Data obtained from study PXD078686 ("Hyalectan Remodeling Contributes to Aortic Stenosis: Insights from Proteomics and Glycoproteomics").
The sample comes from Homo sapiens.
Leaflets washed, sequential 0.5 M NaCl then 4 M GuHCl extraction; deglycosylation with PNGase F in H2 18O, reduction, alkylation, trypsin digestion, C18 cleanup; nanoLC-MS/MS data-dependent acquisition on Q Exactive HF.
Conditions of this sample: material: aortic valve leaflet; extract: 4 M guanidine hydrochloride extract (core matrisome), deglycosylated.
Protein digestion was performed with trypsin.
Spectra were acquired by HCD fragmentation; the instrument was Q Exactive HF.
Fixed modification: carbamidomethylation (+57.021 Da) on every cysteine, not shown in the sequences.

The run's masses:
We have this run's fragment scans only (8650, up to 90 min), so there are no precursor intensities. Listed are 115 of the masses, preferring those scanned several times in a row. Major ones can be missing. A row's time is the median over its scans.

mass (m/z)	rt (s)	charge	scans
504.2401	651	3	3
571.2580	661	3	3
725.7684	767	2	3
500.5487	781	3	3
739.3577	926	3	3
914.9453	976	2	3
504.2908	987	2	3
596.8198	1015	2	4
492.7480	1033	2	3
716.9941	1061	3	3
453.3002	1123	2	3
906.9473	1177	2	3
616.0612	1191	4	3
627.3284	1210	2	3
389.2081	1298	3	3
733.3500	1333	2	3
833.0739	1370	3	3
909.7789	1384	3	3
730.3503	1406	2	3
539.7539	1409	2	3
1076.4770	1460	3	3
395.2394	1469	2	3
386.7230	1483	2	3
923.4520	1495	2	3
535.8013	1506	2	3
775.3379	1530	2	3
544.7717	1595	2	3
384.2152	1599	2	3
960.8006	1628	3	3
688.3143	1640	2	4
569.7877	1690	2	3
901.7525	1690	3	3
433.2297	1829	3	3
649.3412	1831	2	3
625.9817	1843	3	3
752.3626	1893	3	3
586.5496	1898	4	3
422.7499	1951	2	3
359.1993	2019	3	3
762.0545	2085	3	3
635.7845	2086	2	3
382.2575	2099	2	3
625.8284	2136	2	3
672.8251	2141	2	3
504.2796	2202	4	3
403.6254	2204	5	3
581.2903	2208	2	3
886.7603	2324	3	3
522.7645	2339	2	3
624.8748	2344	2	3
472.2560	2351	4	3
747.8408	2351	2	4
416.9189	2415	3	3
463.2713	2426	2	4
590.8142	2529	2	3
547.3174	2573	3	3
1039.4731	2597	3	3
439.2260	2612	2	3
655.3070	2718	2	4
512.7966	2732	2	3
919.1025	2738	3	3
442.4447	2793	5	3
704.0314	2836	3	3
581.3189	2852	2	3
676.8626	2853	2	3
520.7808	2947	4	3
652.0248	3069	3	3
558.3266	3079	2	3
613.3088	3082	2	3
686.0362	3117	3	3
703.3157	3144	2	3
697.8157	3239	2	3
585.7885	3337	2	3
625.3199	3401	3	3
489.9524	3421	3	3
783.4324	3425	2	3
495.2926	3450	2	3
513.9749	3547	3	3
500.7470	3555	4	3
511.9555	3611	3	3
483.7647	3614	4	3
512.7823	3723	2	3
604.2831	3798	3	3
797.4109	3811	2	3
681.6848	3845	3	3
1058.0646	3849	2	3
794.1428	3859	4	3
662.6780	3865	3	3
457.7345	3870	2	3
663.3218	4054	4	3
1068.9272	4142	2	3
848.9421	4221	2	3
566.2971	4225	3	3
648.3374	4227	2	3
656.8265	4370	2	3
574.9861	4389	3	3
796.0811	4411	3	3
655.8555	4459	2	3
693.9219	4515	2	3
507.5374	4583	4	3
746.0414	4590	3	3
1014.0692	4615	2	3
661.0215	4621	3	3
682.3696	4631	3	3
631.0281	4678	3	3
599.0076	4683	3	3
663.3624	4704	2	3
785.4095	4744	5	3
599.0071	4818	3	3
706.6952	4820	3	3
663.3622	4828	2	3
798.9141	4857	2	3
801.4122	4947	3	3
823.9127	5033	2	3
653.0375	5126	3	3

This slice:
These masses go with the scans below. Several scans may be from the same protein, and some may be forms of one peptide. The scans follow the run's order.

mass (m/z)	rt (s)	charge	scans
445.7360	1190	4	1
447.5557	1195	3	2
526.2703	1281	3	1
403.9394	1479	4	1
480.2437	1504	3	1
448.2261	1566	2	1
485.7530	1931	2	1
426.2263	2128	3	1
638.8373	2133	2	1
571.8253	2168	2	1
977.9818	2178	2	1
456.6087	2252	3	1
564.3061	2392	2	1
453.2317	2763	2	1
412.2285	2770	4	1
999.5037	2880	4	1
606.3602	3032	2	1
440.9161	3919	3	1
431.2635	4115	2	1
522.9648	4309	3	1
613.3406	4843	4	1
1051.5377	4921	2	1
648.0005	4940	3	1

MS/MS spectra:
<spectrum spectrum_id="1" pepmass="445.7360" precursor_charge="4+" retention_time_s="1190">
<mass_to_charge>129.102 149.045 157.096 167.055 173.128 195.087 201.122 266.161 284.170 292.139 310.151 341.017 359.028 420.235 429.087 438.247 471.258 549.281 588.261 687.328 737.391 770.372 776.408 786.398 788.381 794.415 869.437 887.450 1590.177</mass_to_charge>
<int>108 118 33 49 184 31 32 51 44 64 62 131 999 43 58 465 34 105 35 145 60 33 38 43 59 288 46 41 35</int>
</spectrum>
Matched peaks:
| m/z | ion |
|---|---|
| 284.170 | y2 |
| 438.247 | y4 |
| 737.391 | y7 |
| 794.415 | y8 |
| 157.096 | b2 |
| 471.258 | b5 |
| 687.328 | b7 |
| 786.398 | b8 |
| 887.450 | b9 |
| 266.161 | y2-H2O |
| 420.235 | y4-H2O |
| 549.281 | y5-H2O |
| 776.408 | y8-H2O |
| 869.437 | b9-H2O |
| 129.102 | a2 |
| 173.128 | internal VT-CO |
| 195.087 | internal GH |
| 201.122 | internal VT |
| 292.139 | internal PGH |
Likeliest peptide: VGGKESEVTVGGLEPGHK
Probability correct: 99%
From: Tenascin-X (TNXB, P22105)

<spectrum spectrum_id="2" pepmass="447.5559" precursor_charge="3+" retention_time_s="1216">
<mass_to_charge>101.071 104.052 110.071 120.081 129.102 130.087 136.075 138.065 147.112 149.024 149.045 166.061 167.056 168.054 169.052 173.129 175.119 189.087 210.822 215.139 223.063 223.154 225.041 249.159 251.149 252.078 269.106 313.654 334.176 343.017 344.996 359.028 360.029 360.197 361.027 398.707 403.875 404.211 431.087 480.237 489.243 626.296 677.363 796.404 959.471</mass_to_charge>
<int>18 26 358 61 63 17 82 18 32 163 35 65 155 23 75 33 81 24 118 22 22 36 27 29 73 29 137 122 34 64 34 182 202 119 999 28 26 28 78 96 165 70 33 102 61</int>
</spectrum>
Matched peaks:
| m/z | ion |
|---|---|
| 175.119 | y1 |
| 360.197 | y3 |
| 489.243 | y4 |
| 626.296 | y5 |
| 313.654 | y5^2 |
| 796.404 | y7 |
| 398.707 | y7^2 |
| 959.471 | y8 |
| 480.237 | y8^2 |
| 403.875 | y10^3 |
| 269.106 | b2 |
| 334.176 | internal LYG |
| 101.071 | immonium Q |
| 104.052 | immonium M |
| 110.071 | immonium H |
| 136.075 | immonium Y |
| 404.211 | y10^3 13C |
Likeliest peptide: MHLYGLHEGQR
Probability correct: 99%
From: Tenascin-X (TNXB, P22105)

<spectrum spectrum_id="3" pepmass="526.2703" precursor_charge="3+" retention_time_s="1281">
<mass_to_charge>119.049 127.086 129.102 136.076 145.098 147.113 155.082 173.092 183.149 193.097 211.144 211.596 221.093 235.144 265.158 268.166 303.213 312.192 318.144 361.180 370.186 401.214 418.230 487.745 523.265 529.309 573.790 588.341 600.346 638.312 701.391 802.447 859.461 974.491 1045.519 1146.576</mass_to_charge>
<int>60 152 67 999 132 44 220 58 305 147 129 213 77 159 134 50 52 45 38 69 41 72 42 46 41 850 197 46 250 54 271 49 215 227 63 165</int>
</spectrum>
Matched peaks:
| m/z | ion |
|---|---|
| 147.113 | y1 |
| 303.213 | y2 |
| 529.309 | y4 |
| 265.158 | y4^2 |
| 600.346 | y5 |
| 701.391 | y6 |
| 802.447 | y7 |
| 859.461 | y8 |
| 974.491 | y9 |
| 487.745 | y9^2 |
| 1045.519 | y10 |
| 523.265 | y10^2 |
| 1146.576 | y11 |
| 573.790 | y11^2 |
| 221.093 | b2 |
| 318.144 | b3 |
| 129.102 | y1-H2O |
| 193.097 | a2 |
| 127.086 | internal GP-CO |
| 145.098 | internal TA-CO |
| 155.082 | internal GP |
| 173.092 | internal TA |
| 183.149 | internal PL-CO |
| 211.144 | internal PL |
| 268.166 | internal GPL |
| 312.192 | internal PLT |
| 136.076 | immonium Y |
Likeliest peptide: YGPLTADGTTAPERK
Probability correct: 99%
From: Tenascin-X (TNXB, P22105)

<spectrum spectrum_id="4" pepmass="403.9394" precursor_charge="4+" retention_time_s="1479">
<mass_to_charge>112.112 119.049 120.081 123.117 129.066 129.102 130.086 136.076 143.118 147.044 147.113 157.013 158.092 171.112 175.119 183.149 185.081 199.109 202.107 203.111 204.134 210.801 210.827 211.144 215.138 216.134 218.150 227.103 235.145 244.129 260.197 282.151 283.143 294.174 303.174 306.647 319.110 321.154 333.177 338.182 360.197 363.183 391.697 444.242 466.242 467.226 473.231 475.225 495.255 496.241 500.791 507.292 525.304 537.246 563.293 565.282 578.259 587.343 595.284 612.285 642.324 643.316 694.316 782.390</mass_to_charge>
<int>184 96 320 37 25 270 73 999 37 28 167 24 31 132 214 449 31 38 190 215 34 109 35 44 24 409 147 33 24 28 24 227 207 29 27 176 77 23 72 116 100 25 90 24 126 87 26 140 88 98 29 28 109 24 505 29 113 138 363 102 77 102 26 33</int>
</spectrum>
Matched peaks:
| m/z | ion |
|---|---|
| 175.119 | y1 |
| 303.174 | y2 |
| 360.197 | y3 |
| 475.225 | y4 |
| 612.285 | y5 |
| 306.647 | y5^2 |
| 363.183 | y6^2 |
| 782.390 | y7 |
| 391.697 | y7^2 |
| 473.231 | y8^2 |
| 537.246 | b4 |
| 158.092 | y1-NH3 |
| 136.076 | immonium Y |
Likeliest peptide: YKMNMYGLHDGQR
Probability correct: 99%
From: Tenascin-X (TNXB, P22105)

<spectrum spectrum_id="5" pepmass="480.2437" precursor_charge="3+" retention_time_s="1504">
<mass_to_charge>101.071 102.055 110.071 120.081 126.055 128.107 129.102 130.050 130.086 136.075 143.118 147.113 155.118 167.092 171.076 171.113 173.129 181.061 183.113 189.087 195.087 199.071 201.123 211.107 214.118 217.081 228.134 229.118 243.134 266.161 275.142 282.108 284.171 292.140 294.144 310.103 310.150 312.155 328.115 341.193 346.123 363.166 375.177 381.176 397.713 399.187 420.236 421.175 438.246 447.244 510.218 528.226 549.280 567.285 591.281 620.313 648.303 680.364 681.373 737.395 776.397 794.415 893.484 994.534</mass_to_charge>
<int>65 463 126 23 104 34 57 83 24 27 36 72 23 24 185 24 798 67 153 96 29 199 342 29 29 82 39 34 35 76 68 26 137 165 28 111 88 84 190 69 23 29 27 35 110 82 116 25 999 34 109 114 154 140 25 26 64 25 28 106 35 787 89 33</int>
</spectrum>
Against scan 1, this peptide measures about 341.21 Da lighter. Recurring here: that scan's y2, y4, y7 and y8. Shifted by that mass: that scan's b7 to 346.123 (b3 here).
Matched peaks:
| m/z | ion |
|---|---|
| 147.113 | y1 |
| 284.171 | y2 |
| 341.193 | y3 |
| 438.246 | y4 |
| 567.285 | y5 |
| 680.364 | y6 |
| 737.395 | y7 |
| 794.415 | y8 |
| 397.713 | y8^2 |
| 893.484 | y9 |
| 447.244 | y9^2 |
| 994.534 | y10 |
| 217.081 | b2 |
| 346.123 | b3 |
| 129.102 | y1-H2O |
| 130.086 | y1-NH3 |
| 266.161 | y2-H2O |
| 420.236 | y4-H2O |
| 549.280 | y5-H2O |
| 275.142 | y5-H2O^2 |
| 776.397 | y8-H2O |
| 199.071 | b2-H2O |
| 328.115 | b3-H2O |
| 528.226 | b5-H2O |
| 102.055 | a1 |
| 189.087 | a2 |
| 143.118 | internal GL-CO |
| 167.092 | internal GH-CO |
| 171.113 | internal GL |
| 173.129 | internal VT-CO |
| 183.113 | internal VT-H2O |
| 195.087 | internal GH |
| 201.123 | internal VT |
| 211.107 | internal EV-H2O |
| 214.118 | internal VGG |
| 228.134 | internal GGL |
| 229.118 | internal EV |
| 243.134 | internal LE |
| 292.140 | internal PGH |
| 110.071 | immonium H |
Likeliest peptide: ESEVTVGGLEPGHK
Probability correct: 99%
From: Tenascin-X (TNXB, P22105)

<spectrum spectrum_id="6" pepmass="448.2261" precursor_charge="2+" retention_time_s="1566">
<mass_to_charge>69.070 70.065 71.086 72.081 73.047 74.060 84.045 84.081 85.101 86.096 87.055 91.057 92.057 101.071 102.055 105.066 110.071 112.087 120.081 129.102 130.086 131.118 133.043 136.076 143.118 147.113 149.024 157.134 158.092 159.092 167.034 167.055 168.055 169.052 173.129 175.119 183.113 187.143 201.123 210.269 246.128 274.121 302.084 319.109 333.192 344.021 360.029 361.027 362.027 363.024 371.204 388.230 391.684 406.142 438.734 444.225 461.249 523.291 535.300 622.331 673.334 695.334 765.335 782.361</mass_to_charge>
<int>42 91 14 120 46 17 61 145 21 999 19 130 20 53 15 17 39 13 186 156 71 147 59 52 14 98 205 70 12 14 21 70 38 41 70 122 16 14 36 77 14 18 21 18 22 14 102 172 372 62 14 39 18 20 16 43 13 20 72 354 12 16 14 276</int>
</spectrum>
Matched peaks:
| m/z | ion |
|---|---|
| 175.119 | y1 |
| 388.230 | y3 |
| 535.300 | y4 |
| 622.331 | y5 |
| 782.361 | y6 |
| 391.684 | y6^2 |
| 274.121 | b2 |
| 158.092 | y1-NH3 |
| 371.204 | y3-NH3 |
| 765.335 | y6-NH3 |
| 246.128 | a2 |
| 72.081 | immonium V |
| 86.096 | immonium L/I |
| 87.055 | immonium N |
| 112.087 | immonium R-NH3 |
| 120.081 | immonium F |
| 133.043 | immonium C(cam) |
Likeliest peptide: ICSFNVR
Probability correct: 99%
From: Deoxyribonuclease gamma (DNASE1L3, Q13609)

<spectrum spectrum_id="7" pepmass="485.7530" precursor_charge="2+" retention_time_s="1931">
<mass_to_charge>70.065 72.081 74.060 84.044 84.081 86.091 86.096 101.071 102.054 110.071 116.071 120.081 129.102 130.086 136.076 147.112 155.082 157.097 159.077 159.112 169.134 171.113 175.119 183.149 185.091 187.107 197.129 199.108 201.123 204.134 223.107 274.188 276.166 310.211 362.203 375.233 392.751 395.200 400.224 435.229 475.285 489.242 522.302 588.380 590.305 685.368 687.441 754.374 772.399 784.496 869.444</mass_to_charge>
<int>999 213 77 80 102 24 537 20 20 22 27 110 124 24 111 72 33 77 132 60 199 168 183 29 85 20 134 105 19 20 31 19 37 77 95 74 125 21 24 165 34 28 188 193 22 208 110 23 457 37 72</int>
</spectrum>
Matched peaks:
| m/z | ion |
|---|---|
| 175.119 | y1 |
| 276.166 | y2 |
| 375.233 | y3 |
| 522.302 | y4 |
| 685.368 | y5 |
| 772.399 | y6 |
| 869.444 | y7 |
| 435.229 | y7^2 |
| 199.108 | b2 |
| 74.060 | a1 |
| 171.113 | a2 |
| 157.097 | internal PS-CO |
| 185.091 | internal PS |
| 201.123 | internal VT |
| 70.065 | immonium P |
| 72.081 | immonium V |
| 120.081 | immonium F |
| 136.076 | immonium Y |
Likeliest peptide: TPSYFVTR
Probability correct: 99%
From: Heparan sulfate glucosamine 3-O-sulfotransferase 3A1 (HS3ST3A1, Q9Y663) (or a close relative)

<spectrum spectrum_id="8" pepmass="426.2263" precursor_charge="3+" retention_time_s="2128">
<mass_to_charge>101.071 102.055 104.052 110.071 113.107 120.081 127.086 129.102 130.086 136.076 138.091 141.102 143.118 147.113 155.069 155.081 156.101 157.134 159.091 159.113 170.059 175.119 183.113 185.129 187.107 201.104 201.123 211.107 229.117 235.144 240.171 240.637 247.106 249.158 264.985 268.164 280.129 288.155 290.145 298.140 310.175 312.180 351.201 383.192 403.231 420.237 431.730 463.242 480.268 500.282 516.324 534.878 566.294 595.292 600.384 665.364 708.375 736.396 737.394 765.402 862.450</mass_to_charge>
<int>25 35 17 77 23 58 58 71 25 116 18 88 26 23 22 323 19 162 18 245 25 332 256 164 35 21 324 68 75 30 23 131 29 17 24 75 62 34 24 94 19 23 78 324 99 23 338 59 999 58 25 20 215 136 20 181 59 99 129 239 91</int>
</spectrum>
Matched peaks:
| m/z | ion |
|---|---|
| 175.119 | y1 |
| 312.180 | y2 |
| 480.268 | y4 |
| 240.637 | y4^2 |
| 595.292 | y5 |
| 708.375 | y6 |
| 765.402 | y7 |
| 862.450 | y8 |
| 431.730 | y8^2 |
| 229.117 | b2 |
| 463.242 | y4-NH3 |
| 211.107 | b2-H2O |
| 298.140 | b3-H2O |
| 102.055 | a1 |
| 201.123 | a2 |
| 288.155 | a3 |
| 127.086 | internal PG-CO |
| 155.081 | internal PG |
| 159.113 | internal VS-CO |
| 187.107 | internal VS |
| 268.164 | internal PGL |
| 383.192 | internal PGLD |
| 110.071 | immonium H |
Likeliest peptide: EVSVPGLDPAHR
Probability correct: 99%
From: Tenascin-X (TNXB, P22105)
Likely also present: LAVYIDR [z=2] - b2 185.129, y2 290.145, y3 403.231, y4 566.294, y5 665.364, y6 736.396

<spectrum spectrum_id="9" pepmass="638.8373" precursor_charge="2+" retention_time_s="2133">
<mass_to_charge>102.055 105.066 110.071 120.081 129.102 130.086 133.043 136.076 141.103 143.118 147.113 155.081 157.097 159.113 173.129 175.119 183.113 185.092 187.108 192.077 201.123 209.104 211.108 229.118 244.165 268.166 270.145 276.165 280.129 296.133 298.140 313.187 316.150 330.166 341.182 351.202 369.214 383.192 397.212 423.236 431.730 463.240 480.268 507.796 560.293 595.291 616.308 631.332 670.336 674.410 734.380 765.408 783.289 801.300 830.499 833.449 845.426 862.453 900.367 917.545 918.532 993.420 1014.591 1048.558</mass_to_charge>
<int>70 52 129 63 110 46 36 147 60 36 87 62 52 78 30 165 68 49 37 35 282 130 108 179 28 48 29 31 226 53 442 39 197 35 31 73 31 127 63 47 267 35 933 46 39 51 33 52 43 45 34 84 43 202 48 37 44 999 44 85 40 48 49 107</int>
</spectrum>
Same neutral mass as scan 8, in a different charge state and at about the same time. Shared peaks include that scan's b2, y1, y4, y5, y7, y8 and y8^2.
Matched peaks:
| m/z | ion |
|---|---|
| 175.119 | y1 |
| 480.268 | y4 |
| 595.291 | y5 |
| 765.408 | y7 |
| 862.453 | y8 |
| 431.730 | y8^2 |
| 1048.558 | y10 |
| 229.118 | b2 |
| 316.150 | b3 |
| 463.240 | y4-NH3 |
| 845.426 | y8-NH3 |
| 211.108 | b2-H2O |
| 298.140 | b3-H2O |
| 397.212 | b4-H2O |
| 102.055 | a1 |
| 201.123 | a2 |
| 155.081 | internal PG |
| 159.113 | internal VS-CO |
| 187.108 | internal VS |
| 209.104 | internal AH |
| 268.166 | internal PGL |
| 341.182 | internal SVPG |
| 383.192 | internal PGLD |
| 110.071 | immonium H |
Likeliest peptide: EVSVPGLDPAHR
Probability correct: 99%
From: Tenascin-X (TNXB, P22105)

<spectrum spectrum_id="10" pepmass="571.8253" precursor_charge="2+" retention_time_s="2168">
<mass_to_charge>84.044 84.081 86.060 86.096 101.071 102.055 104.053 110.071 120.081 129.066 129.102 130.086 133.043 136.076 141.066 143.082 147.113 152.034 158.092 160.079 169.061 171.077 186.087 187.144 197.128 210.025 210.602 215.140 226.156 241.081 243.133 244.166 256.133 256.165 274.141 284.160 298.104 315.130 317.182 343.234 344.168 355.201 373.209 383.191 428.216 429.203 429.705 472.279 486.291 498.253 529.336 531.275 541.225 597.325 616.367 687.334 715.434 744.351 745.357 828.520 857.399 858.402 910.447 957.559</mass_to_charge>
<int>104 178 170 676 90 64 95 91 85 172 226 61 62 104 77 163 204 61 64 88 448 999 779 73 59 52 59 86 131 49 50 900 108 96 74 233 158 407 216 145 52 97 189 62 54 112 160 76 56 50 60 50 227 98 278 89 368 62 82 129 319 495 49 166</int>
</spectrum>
Matched peaks:
| m/z | ion |
|---|---|
| 147.113 | y1 |
| 244.166 | y2 |
| 343.234 | y3 |
| 529.336 | y5 |
| 616.367 | y6 |
| 715.434 | y7 |
| 828.520 | y8 |
| 957.559 | y9 |
| 186.087 | b2 |
| 315.130 | b3 |
| 428.216 | b4 |
| 129.102 | y1-H2O |
| 130.086 | y1-NH3 |
| 226.156 | y2-H2O |
| 256.165 | y5-H2O^2 |
| 169.061 | b2-NH3 |
| 298.104 | b3-NH3 |
| 158.092 | a2 |
| 197.128 | internal VP |
| 215.140 | internal EI-CO |
| 243.133 | internal EI |
| 274.141 | internal VSS |
| 373.209 | internal VSSV |
| 84.044 | immonium E-H2O |
| 84.081 | immonium K-NH3 |
| 86.096 | immonium L/I |
| 101.071 | immonium Q |
| 102.055 | immonium E |
Likeliest peptide: GQEIVSSVVPK
Probability correct: 99%
From: Deoxyribonuclease gamma (DNASE1L3, Q13609)

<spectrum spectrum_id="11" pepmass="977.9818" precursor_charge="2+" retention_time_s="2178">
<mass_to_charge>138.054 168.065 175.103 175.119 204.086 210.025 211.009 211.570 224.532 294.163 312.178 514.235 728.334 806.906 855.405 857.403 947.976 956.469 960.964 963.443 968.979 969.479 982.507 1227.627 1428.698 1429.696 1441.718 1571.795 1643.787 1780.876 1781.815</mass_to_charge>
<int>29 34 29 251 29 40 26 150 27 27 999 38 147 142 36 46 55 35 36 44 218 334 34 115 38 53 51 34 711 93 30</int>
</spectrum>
Matched peaks:
| m/z | ion |
|---|---|
| 175.119 | y1 |
| 312.178 | y2 |
| 514.235 | y4 |
| 1227.627 | y11 |
| 806.906 | y14^2 |
| 728.334 | b7 |
| 1441.718 | b14 |
| 1643.787 | b16 |
| 855.405 | y15-H2O^2 |
| 968.979 | precursor-H2O^2 |
| 969.479 | precursor-NH3^2 |
Likeliest peptide: IGGDRNDITLSGLESDHR
Probability correct: 90%
From: Tenascin-X (TNXB, P22105)

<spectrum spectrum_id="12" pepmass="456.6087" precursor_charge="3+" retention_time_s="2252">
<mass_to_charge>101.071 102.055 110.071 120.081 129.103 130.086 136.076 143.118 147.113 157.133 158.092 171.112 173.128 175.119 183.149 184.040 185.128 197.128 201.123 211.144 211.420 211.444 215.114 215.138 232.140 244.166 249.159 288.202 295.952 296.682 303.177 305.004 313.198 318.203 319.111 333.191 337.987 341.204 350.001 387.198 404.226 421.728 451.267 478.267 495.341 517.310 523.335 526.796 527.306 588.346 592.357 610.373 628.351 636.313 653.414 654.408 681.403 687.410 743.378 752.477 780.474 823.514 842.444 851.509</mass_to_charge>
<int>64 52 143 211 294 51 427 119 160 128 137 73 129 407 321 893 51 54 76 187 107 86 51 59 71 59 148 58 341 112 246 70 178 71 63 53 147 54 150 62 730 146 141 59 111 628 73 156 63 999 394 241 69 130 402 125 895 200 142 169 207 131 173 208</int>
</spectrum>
Matched peaks:
| m/z | ion |
|---|---|
| 175.119 | y1 |
| 232.140 | y2 |
| 303.177 | y3 |
| 404.226 | y4 |
| 517.310 | y5 |
| 588.346 | y6 |
| 687.410 | y7 |
| 313.198 | b3 |
| 523.335 | b5 |
| 681.403 | b7 |
| 341.204 | b7^2 |
| 780.474 | b8 |
| 851.509 | b9 |
| 158.092 | y1-NH3 |
| 215.114 | y2-NH3 |
| 387.198 | y4-NH3 |
| 120.081 | b2-NH3^2 |
| 592.357 | b6-H2O |
| 296.682 | b6-H2O^2 |
| 495.341 | a5 |
| 752.477 | a8 |
| 823.514 | a9 |
| 143.118 | internal AV-CO |
| 157.133 | internal AI-CO |
| 171.112 | internal AV |
| 173.128 | internal IS-CO |
| 183.149 | internal PI-CO |
| 185.128 | internal AI |
| 197.128 | internal IT-H2O |
| 201.123 | internal IS |
| 211.144 | internal PI |
| 215.138 | internal IT |
Likeliest peptide: RVGPISAVAITAGR
Probability correct: 99%
From: Tenascin-X (TNXB, P22105)

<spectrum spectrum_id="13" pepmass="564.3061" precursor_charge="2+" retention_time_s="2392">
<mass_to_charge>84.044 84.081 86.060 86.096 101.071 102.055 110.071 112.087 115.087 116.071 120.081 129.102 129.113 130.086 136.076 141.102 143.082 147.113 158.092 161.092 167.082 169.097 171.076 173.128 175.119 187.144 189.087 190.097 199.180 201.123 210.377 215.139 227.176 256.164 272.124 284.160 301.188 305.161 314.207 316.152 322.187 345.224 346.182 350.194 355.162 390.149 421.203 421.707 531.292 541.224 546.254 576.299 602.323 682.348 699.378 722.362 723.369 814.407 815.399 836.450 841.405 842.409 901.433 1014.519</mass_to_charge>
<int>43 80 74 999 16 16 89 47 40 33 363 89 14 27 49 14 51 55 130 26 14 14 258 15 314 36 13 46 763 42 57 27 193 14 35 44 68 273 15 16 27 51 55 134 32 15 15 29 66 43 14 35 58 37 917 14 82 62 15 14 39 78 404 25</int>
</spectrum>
Matched peaks:
| m/z | ion |
|---|---|
| 175.119 | y1 |
| 345.224 | y3 |
| 531.292 | y5 |
| 602.323 | y6 |
| 699.378 | y7 |
| 350.194 | y7^2 |
| 814.407 | y8 |
| 901.433 | y9 |
| 1014.519 | y10 |
| 227.176 | b2 |
| 314.207 | b3 |
| 158.092 | y1-NH3 |
| 682.348 | y7-NH3 |
| 199.180 | a2 |
| 141.102 | internal PA-CO |
| 169.097 | internal PA |
| 173.128 | internal IS-CO |
| 201.123 | internal IS |
| 316.152 | internal ISD |
| 355.162 | internal PAGE |
| 84.044 | immonium E-H2O |
| 86.096 | immonium L/I |
| 102.055 | immonium E |
| 112.087 | immonium R-NH3 |
| 129.113 | immonium R |
Likeliest peptide: LISDPAGELGR
Probability correct: 99%
From: Heparan sulfate glucosamine 3-O-sulfotransferase 3A1 (HS3ST3A1, Q9Y663) (or a close relative)

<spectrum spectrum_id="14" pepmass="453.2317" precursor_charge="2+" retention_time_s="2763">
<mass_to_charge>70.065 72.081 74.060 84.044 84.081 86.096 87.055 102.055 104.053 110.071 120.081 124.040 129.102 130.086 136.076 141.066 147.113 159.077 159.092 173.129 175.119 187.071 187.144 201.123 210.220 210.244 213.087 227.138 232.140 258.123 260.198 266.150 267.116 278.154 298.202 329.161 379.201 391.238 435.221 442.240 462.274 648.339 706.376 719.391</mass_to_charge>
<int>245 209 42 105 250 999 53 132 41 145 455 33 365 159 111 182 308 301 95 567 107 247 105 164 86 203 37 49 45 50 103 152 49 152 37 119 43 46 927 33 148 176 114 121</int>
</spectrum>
Matched peaks:
| m/z | ion |
|---|---|
| 147.113 | y1 |
| 278.154 | y2 |
| 391.238 | y3 |
| 462.274 | y4 |
| 719.391 | y6 |
| 187.071 | b2 |
| 129.102 | y1-H2O |
| 130.086 | y1-NH3 |
| 159.077 | a2 |
| 329.161 | internal AWA |
| 84.044 | immonium E-H2O |
| 84.081 | immonium K-NH3 |
| 86.096 | immonium L/I |
| 102.055 | immonium E |
| 104.053 | immonium M |
| 159.092 | immonium W |
Likeliest peptide: GEAWALMK
Probability correct: 99%
From: Spondin-2 (SPON2, Q9BUD6)

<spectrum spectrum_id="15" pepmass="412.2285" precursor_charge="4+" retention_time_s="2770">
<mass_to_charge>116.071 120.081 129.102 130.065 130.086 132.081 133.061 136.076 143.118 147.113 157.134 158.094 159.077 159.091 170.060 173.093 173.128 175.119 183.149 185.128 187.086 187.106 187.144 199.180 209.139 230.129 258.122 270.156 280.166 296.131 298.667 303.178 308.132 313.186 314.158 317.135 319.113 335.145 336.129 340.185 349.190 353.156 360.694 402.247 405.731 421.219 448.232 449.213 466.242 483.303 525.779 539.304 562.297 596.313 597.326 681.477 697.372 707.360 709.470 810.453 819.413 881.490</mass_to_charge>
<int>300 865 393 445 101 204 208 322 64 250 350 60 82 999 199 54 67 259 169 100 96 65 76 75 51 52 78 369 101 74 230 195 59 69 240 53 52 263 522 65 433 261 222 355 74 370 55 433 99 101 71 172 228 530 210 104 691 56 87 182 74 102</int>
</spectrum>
Matched peaks:
| m/z | ion |
|---|---|
| 175.119 | y1 |
| 303.178 | y2 |
| 402.247 | y3 |
| 539.304 | y4 |
| 270.156 | y4^2 |
| 298.667 | y5^2 |
| 697.372 | y6 |
| 349.190 | y6^2 |
| 810.453 | y7 |
| 405.731 | y7^2 |
| 881.490 | y8 |
| 353.156 | b3 |
| 466.242 | b4 |
| 158.094 | y1-NH3 |
| 340.185 | y6-H2O^2 |
| 525.779 | y9-NH3^2 |
| 335.145 | b3-H2O |
| 336.129 | b3-NH3 |
| 448.232 | b4-H2O |
| 449.213 | b4-NH3 |
| 562.297 | b5-NH3 |
| 819.413 | b7-NH3 |
| 157.134 | internal AL-CO |
| 159.077 | internal TG |
| 185.128 | internal AL |
| 230.129 | internal WA-CO |
| 258.122 | internal WA |
| 159.091 | immonium W |
Likeliest peptide: QSHILWALTGHVQR
Probability correct: 99%
From: Angiopoietin-like protein 8 (ANGPTL8, Q6UXH0)

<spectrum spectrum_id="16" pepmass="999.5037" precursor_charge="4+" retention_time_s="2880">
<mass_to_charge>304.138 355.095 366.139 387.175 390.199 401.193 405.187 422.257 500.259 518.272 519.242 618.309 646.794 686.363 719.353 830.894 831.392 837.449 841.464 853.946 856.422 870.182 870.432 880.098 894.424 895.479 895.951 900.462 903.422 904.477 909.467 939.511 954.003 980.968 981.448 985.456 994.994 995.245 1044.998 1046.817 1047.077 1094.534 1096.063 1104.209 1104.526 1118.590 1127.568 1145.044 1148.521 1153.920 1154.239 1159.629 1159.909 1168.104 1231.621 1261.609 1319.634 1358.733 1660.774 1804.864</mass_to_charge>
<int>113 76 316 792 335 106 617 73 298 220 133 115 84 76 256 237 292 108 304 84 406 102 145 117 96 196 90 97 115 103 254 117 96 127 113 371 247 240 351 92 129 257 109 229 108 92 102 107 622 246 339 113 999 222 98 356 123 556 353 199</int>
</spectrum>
Matched peaks:
| m/z | ion |
|---|---|
| 390.199 | y4 |
| 519.242 | y5 |
| 618.309 | y6 |
| 719.353 | y7 |
| 856.422 | y8 |
| 985.456 | y9 |
| 1148.521 | y10 |
| 1261.609 | y11 |
| 1660.774 | y15 |
| 830.894 | y15^2 |
| 1804.864 | y17 |
| 980.968 | y19^2 |
| 1044.998 | y21^2 |
| 1094.534 | y22^2 |
| 1145.044 | y23^2 |
| 1127.568 | y34^3 |
| 1159.909 | y35^3 |
| 831.392 | y15^2 13C |
Likeliest peptide: SNVTLPAPRPPPQPGGHTVGAGVGSPSSQLYEHTVEGGEK selected as M+3
Probability correct: 70%
Other contenders: SN[Deamidated]VTLPAPRPPPQPGGHTVGAGVGSPSSQLYEHTVEGGEK selected as M+2 (15%)
The 1 Da shift has two readings: isotope or deamidation.
From: Tenascin-X (TNXB, P22105)

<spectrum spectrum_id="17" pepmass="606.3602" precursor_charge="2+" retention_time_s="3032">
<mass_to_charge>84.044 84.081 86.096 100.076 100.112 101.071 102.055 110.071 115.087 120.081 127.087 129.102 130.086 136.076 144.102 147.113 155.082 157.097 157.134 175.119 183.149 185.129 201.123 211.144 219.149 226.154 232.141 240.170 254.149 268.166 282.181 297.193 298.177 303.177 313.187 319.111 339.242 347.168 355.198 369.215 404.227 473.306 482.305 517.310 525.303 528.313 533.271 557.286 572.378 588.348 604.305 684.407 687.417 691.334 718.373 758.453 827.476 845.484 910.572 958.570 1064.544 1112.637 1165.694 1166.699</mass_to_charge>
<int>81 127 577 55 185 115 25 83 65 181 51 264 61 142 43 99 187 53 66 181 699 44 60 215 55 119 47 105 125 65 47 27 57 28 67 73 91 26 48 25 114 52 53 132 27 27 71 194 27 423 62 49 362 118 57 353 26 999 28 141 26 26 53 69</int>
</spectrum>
Relative to scan 12, this peptide measures about 156.10 Da lighter. The peaks in common include that scan's y1, y2, y3, y4, y5, y6 and y7. Moved by the same mass: scan 12's b3 to 157.097 (b2 here), b7 to 525.303 (b6 here).
Matched peaks:
| m/z | ion |
|---|---|
| 175.119 | y1 |
| 232.141 | y2 |
| 303.177 | y3 |
| 404.227 | y4 |
| 517.310 | y5 |
| 588.348 | y6 |
| 687.417 | y7 |
| 758.453 | y8 |
| 845.484 | y9 |
| 958.570 | y10 |
| 528.313 | y11^2 |
| 1112.637 | y12 |
| 157.097 | b2 |
| 254.149 | b3 |
| 525.303 | b6 |
| 827.476 | y9-H2O |
| 129.102 | a2 |
| 226.154 | a3 |
| 127.087 | internal GP-CO |
| 155.082 | internal GP |
| 157.134 | internal AI-CO |
| 183.149 | internal PI-CO |
| 185.129 | internal AI |
| 201.123 | internal IS |
| 211.144 | internal PI |
| 268.166 | internal GPI |
| 298.177 | internal PIS |
| 355.198 | internal GPIS |
| 369.215 | internal PISA |
| 86.096 | immonium L/I |
Likeliest peptide: VGPISAVAITAGR
Probability correct: 99%
From: Tenascin-X (TNXB, P22105)

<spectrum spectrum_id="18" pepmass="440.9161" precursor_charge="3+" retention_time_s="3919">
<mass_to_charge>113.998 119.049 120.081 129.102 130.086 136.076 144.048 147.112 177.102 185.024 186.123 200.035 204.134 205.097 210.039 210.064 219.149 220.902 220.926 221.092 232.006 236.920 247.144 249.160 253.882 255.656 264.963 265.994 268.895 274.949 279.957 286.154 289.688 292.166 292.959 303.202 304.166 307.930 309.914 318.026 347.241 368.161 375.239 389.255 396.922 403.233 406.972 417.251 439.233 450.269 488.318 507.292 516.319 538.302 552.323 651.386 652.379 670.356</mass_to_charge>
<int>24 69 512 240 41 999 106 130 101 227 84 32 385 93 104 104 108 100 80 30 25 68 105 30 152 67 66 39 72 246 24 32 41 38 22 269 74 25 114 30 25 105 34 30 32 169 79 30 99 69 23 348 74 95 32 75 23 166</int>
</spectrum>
Matched peaks:
| m/z | ion |
|---|---|
| 147.112 | y1 |
| 204.134 | y2 |
| 303.202 | y3 |
| 450.269 | y4 |
| 507.292 | y5 |
| 670.356 | y6 |
| 292.166 | b2 |
| 439.233 | b3 |
| 538.302 | b4 |
| 651.386 | b5 |
| 129.102 | y1-H2O |
| 130.086 | y1-NH3 |
| 186.123 | y2-H2O |
| 177.102 | internal GF-CO |
| 205.097 | internal GF |
| 219.149 | internal FV-CO |
| 221.092 | internal YG |
| 247.144 | internal FV |
| 304.166 | internal GFV |
| 368.161 | internal YGF |
| 375.239 | internal KFV |
| 120.081 | immonium F |
| 136.076 | immonium Y |
Likeliest peptide: YKFVLYGFVGK
Probability correct: 99%
From: Tenascin-X (TNXB, P22105)

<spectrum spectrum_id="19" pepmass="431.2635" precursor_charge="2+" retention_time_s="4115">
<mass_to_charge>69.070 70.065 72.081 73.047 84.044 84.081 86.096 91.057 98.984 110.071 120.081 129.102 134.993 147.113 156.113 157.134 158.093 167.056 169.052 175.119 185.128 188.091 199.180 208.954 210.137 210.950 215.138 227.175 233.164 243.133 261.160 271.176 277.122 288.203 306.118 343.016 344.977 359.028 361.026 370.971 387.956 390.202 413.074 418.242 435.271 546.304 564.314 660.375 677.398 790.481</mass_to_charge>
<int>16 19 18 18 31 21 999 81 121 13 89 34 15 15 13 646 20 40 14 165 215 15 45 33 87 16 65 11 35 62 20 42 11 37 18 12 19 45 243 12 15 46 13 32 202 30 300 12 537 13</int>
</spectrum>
Matched peaks:
| m/z | ion |
|---|---|
| 175.119 | y1 |
| 288.203 | y2 |
| 435.271 | y3 |
| 564.314 | y4 |
| 677.398 | y5 |
| 790.481 | y6 |
| 185.128 | b2 |
| 158.093 | y1-NH3 |
| 271.176 | y2-NH3 |
| 418.242 | y3-NH3 |
| 546.304 | y4-H2O |
| 660.375 | y5-NH3 |
| 157.134 | a2 |
| 199.180 | internal LL-CO |
| 215.138 | internal LE-CO |
| 227.175 | internal LL |
| 233.164 | internal FL-CO |
| 243.133 | internal LE |
| 261.160 | internal FL |
| 390.202 | internal LEF |
| 84.044 | immonium E-H2O |
| 86.096 | immonium L/I |
| 120.081 | immonium F |
Likeliest peptide: ALLEFLR
Probability correct: 98%
From: Heparan sulfate glucosamine 3-O-sulfotransferase 3A1 (HS3ST3A1, Q9Y663) (or a close relative)

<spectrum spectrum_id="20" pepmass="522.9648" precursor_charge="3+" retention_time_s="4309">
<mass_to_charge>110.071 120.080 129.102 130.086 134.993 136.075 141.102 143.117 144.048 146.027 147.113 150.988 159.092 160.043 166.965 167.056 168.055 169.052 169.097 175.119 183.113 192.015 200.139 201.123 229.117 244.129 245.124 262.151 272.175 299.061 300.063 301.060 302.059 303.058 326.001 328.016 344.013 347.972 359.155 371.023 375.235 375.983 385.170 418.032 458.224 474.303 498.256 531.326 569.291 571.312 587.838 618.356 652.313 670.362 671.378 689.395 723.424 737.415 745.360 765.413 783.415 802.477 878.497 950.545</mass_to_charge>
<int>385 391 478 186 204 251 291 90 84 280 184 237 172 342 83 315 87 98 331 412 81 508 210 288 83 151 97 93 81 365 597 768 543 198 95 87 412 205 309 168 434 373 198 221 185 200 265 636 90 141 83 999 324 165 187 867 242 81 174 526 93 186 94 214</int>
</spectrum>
Matched peaks:
| m/z | ion |
|---|---|
| 175.119 | y1 |
| 262.151 | y2 |
| 375.235 | y3 |
| 474.303 | y4 |
| 531.326 | y5 |
| 618.356 | y6 |
| 689.395 | y7 |
| 802.477 | y8 |
| 169.097 | b2 |
| 765.413 | b8 |
| 878.497 | b9 |
| 245.124 | y2-NH3 |
| 671.378 | y7-H2O |
| 141.102 | a2 |
| 737.415 | a8 |
| 244.129 | internal SGV |
| 385.170 | internal PASE |
| 498.256 | internal PASEL |
Likeliest peptide: APVPASELLASGVLSR
Probability correct: 99%
From: Plectin (PLEC, Q15149)

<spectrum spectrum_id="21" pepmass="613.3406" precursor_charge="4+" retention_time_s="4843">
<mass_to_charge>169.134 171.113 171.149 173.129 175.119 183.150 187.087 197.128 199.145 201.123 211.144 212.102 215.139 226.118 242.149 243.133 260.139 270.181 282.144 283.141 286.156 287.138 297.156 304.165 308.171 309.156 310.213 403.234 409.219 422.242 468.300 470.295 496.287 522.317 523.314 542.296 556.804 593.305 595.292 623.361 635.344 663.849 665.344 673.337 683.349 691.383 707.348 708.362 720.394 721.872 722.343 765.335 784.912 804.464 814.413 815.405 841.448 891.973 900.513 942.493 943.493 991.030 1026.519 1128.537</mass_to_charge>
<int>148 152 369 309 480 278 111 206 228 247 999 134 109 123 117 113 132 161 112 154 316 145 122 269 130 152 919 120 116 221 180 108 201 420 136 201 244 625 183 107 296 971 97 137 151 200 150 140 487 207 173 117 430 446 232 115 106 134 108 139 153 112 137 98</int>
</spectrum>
Matched peaks:
| m/z | ion |
|---|---|
| 175.119 | y1 |
| 814.413 | y7 |
| 542.296 | y9^2 |
| 635.344 | y10^2 |
| 663.849 | y11^2 |
| 720.394 | y12^2 |
| 784.912 | y13^2 |
| 841.448 | y14^2 |
| 891.973 | y15^2 |
| 942.493 | y16^2 |
| 991.030 | y17^2 |
| 199.145 | b2 |
| 270.181 | b3 |
| 470.295 | b5 |
| 171.149 | a2 |
| 297.156 | internal PQA |
Likeliest peptide: VVAVTPTTLELGWLRPQAEVDR
Probability correct: 99%
From: Tenascin-X (TNXB, P22105)

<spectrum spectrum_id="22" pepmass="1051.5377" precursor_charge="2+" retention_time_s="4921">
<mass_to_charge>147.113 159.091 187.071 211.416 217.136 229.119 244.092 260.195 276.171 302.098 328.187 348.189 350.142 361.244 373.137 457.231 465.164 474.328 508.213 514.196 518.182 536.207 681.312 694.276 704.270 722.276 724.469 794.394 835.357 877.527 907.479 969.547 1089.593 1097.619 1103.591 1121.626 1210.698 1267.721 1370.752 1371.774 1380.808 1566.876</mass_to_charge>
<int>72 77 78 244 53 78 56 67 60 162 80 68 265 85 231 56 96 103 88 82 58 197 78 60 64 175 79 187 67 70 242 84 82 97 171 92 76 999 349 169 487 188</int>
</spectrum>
Matched peaks:
| m/z | ion |
|---|---|
| 147.113 | y1 |
| 260.195 | y2 |
| 361.244 | y3 |
| 474.328 | y4 |
| 724.469 | y6 |
| 969.547 | y8 |
| 1097.619 | y9 |
| 1210.698 | y10 |
| 1267.721 | y11 |
| 1380.808 | y12 |
| 1566.876 | y13 |
| 187.071 | b2 |
| 244.092 | b3 |
| 373.137 | b4 |
| 536.207 | b5 |
| 722.276 | b6 |
| 835.357 | b7 |
| 518.182 | b5-H2O |
| 704.270 | b6-H2O |
| 302.098 | internal DGE |
| 465.164 | internal DGEY |
| 159.091 | immonium W |
Likeliest peptide: ADGEYWLGLQNMHLLTLK
Probability correct: 99%
From: Microfibril-associated glycoprotein 4 (MFAP4, P55083)

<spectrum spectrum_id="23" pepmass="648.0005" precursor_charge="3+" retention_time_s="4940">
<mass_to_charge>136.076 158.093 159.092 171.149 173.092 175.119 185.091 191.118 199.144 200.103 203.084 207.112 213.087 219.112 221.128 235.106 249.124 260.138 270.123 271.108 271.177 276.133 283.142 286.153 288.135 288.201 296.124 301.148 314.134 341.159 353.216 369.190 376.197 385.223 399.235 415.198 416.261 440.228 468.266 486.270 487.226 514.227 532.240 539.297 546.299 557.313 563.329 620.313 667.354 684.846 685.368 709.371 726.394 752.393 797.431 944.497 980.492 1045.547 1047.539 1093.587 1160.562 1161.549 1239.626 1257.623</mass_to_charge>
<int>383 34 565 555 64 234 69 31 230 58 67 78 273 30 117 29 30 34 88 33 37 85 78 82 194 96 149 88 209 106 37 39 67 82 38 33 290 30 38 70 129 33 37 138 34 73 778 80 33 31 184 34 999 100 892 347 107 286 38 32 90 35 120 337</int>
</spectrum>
Matched peaks:
| m/z | ion |
|---|---|
| 175.119 | y1 |
| 288.201 | y2 |
| 416.261 | y3 |
| 563.329 | y4 |
| 726.394 | y5 |
| 797.431 | y6 |
| 944.497 | y7 |
| 1045.547 | y8 |
| 1160.562 | y9 |
| 1257.623 | y10 |
| 199.144 | b2 |
| 385.223 | b3 |
| 486.270 | b4 |
| 557.313 | b5 |
| 685.368 | b6 |
| 158.093 | y1-NH3 |
| 271.177 | y2-NH3 |
| 399.235 | y3-NH3 |
| 546.299 | y4-NH3 |
| 709.371 | y5-NH3 |
| 620.313 | y10-H2O^2 |
| 539.297 | b5-H2O |
| 667.354 | b6-H2O |
| 171.149 | a2 |
| 173.092 | internal TA |
| 185.091 | internal PD-CO |
| 191.118 | internal FA-CO |
| 200.103 | internal AQ |
| 207.112 | internal AY-CO |
| 213.087 | internal PD |
| 219.112 | internal FA |
| 221.128 | internal TF-CO |
| 235.106 | internal AY |
| 249.124 | internal TF |
| 260.138 | internal WT-CO |
| 270.123 | internal WT-H2O |
| 276.133 | internal FQ |
| 283.142 | internal TAQ-H2O |
| 286.153 | internal VW |
| 288.135 | internal WT |
| 296.124 | internal PDT-H2O |
| 301.148 | internal TAQ |
| 314.134 | internal PDT |
| 487.226 | internal WTAQ |
| 532.240 | internal PDTFA |
| 136.076 | immonium Y |
| 159.092 | immonium W |
Likeliest peptide: VVWTAQPDTFAYFQLR
Probability correct: 99%
From: Tenascin-X (TNXB, P22105)

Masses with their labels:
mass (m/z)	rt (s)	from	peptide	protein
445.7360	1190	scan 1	VGGKESEVTVGGLEPGHK	TNXB
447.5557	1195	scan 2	MHLYGLHEGQR	TNXB
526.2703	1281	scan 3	YGPLTADGTTAPERK	TNXB
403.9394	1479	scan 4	YKMNMYGLHDGQR	TNXB
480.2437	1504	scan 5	ESEVTVGGLEPGHK	TNXB
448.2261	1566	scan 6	ICSFNVR	DNASE1L3
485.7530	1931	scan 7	TPSYFVTR	HS3ST3A1 (or a close relative)
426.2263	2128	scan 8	EVSVPGLDPAHR	TNXB
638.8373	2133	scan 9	EVSVPGLDPAHR	TNXB
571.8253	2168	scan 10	GQEIVSSVVPK	DNASE1L3
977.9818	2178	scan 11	IGGDRNDITLSGLESDHR	TNXB
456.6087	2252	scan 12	RVGPISAVAITAGR	TNXB
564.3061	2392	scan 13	LISDPAGELGR	HS3ST3A1 (or a close relative)
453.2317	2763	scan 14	GEAWALMK	SPON2
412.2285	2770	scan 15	QSHILWALTGHVQR	ANGPTL8
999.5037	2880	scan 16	SNVTLPAPRPPPQPGGHTVGAGVGSPSSQLYEHTVEGGEK selected as M+3 (uncertain)	TNXB
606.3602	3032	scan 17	VGPISAVAITAGR	TNXB
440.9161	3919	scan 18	YKFVLYGFVGK	TNXB
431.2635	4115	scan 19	ALLEFLR	HS3ST3A1 (or a close relative)
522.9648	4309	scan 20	APVPASELLASGVLSR	PLEC
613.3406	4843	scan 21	VVAVTPTTLELGWLRPQAEVDR	TNXB
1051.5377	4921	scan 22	ADGEYWLGLQNMHLLTLK	MFAP4
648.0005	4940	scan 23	VVWTAQPDTFAYFQLR	TNXB

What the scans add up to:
- Scans 1, 2, 3, 4, 5, 8, 9, 11, 12, 16, 17, 18, 21 and 23: 13 peptides of Tenascin-X (TNXB, P22105). These scans cover residues 30-69, 848-869, 979-994, 1126-1136, 1236-1250, 1418-1435, 1438-1448, 1538-1550, 1828-1839, 1852-1865 and 1927-1944 of its 4244 residues.
- Scans 6 and 10: 2 peptides of Deoxyribonuclease gamma (DNASE1L3, Q13609). These scans cover residues 23-29 and 240-250 of its 305 residues.
- Scans 7, 13 and 19: 3 peptides of Heparan sulfate glucosamine 3-O-sulfotransferase 3A1 (HS3ST3A1, Q9Y663). These scans cover residues 167-173, 216-223 and 315-325 of its 406 residues. Each could also come from a close relative.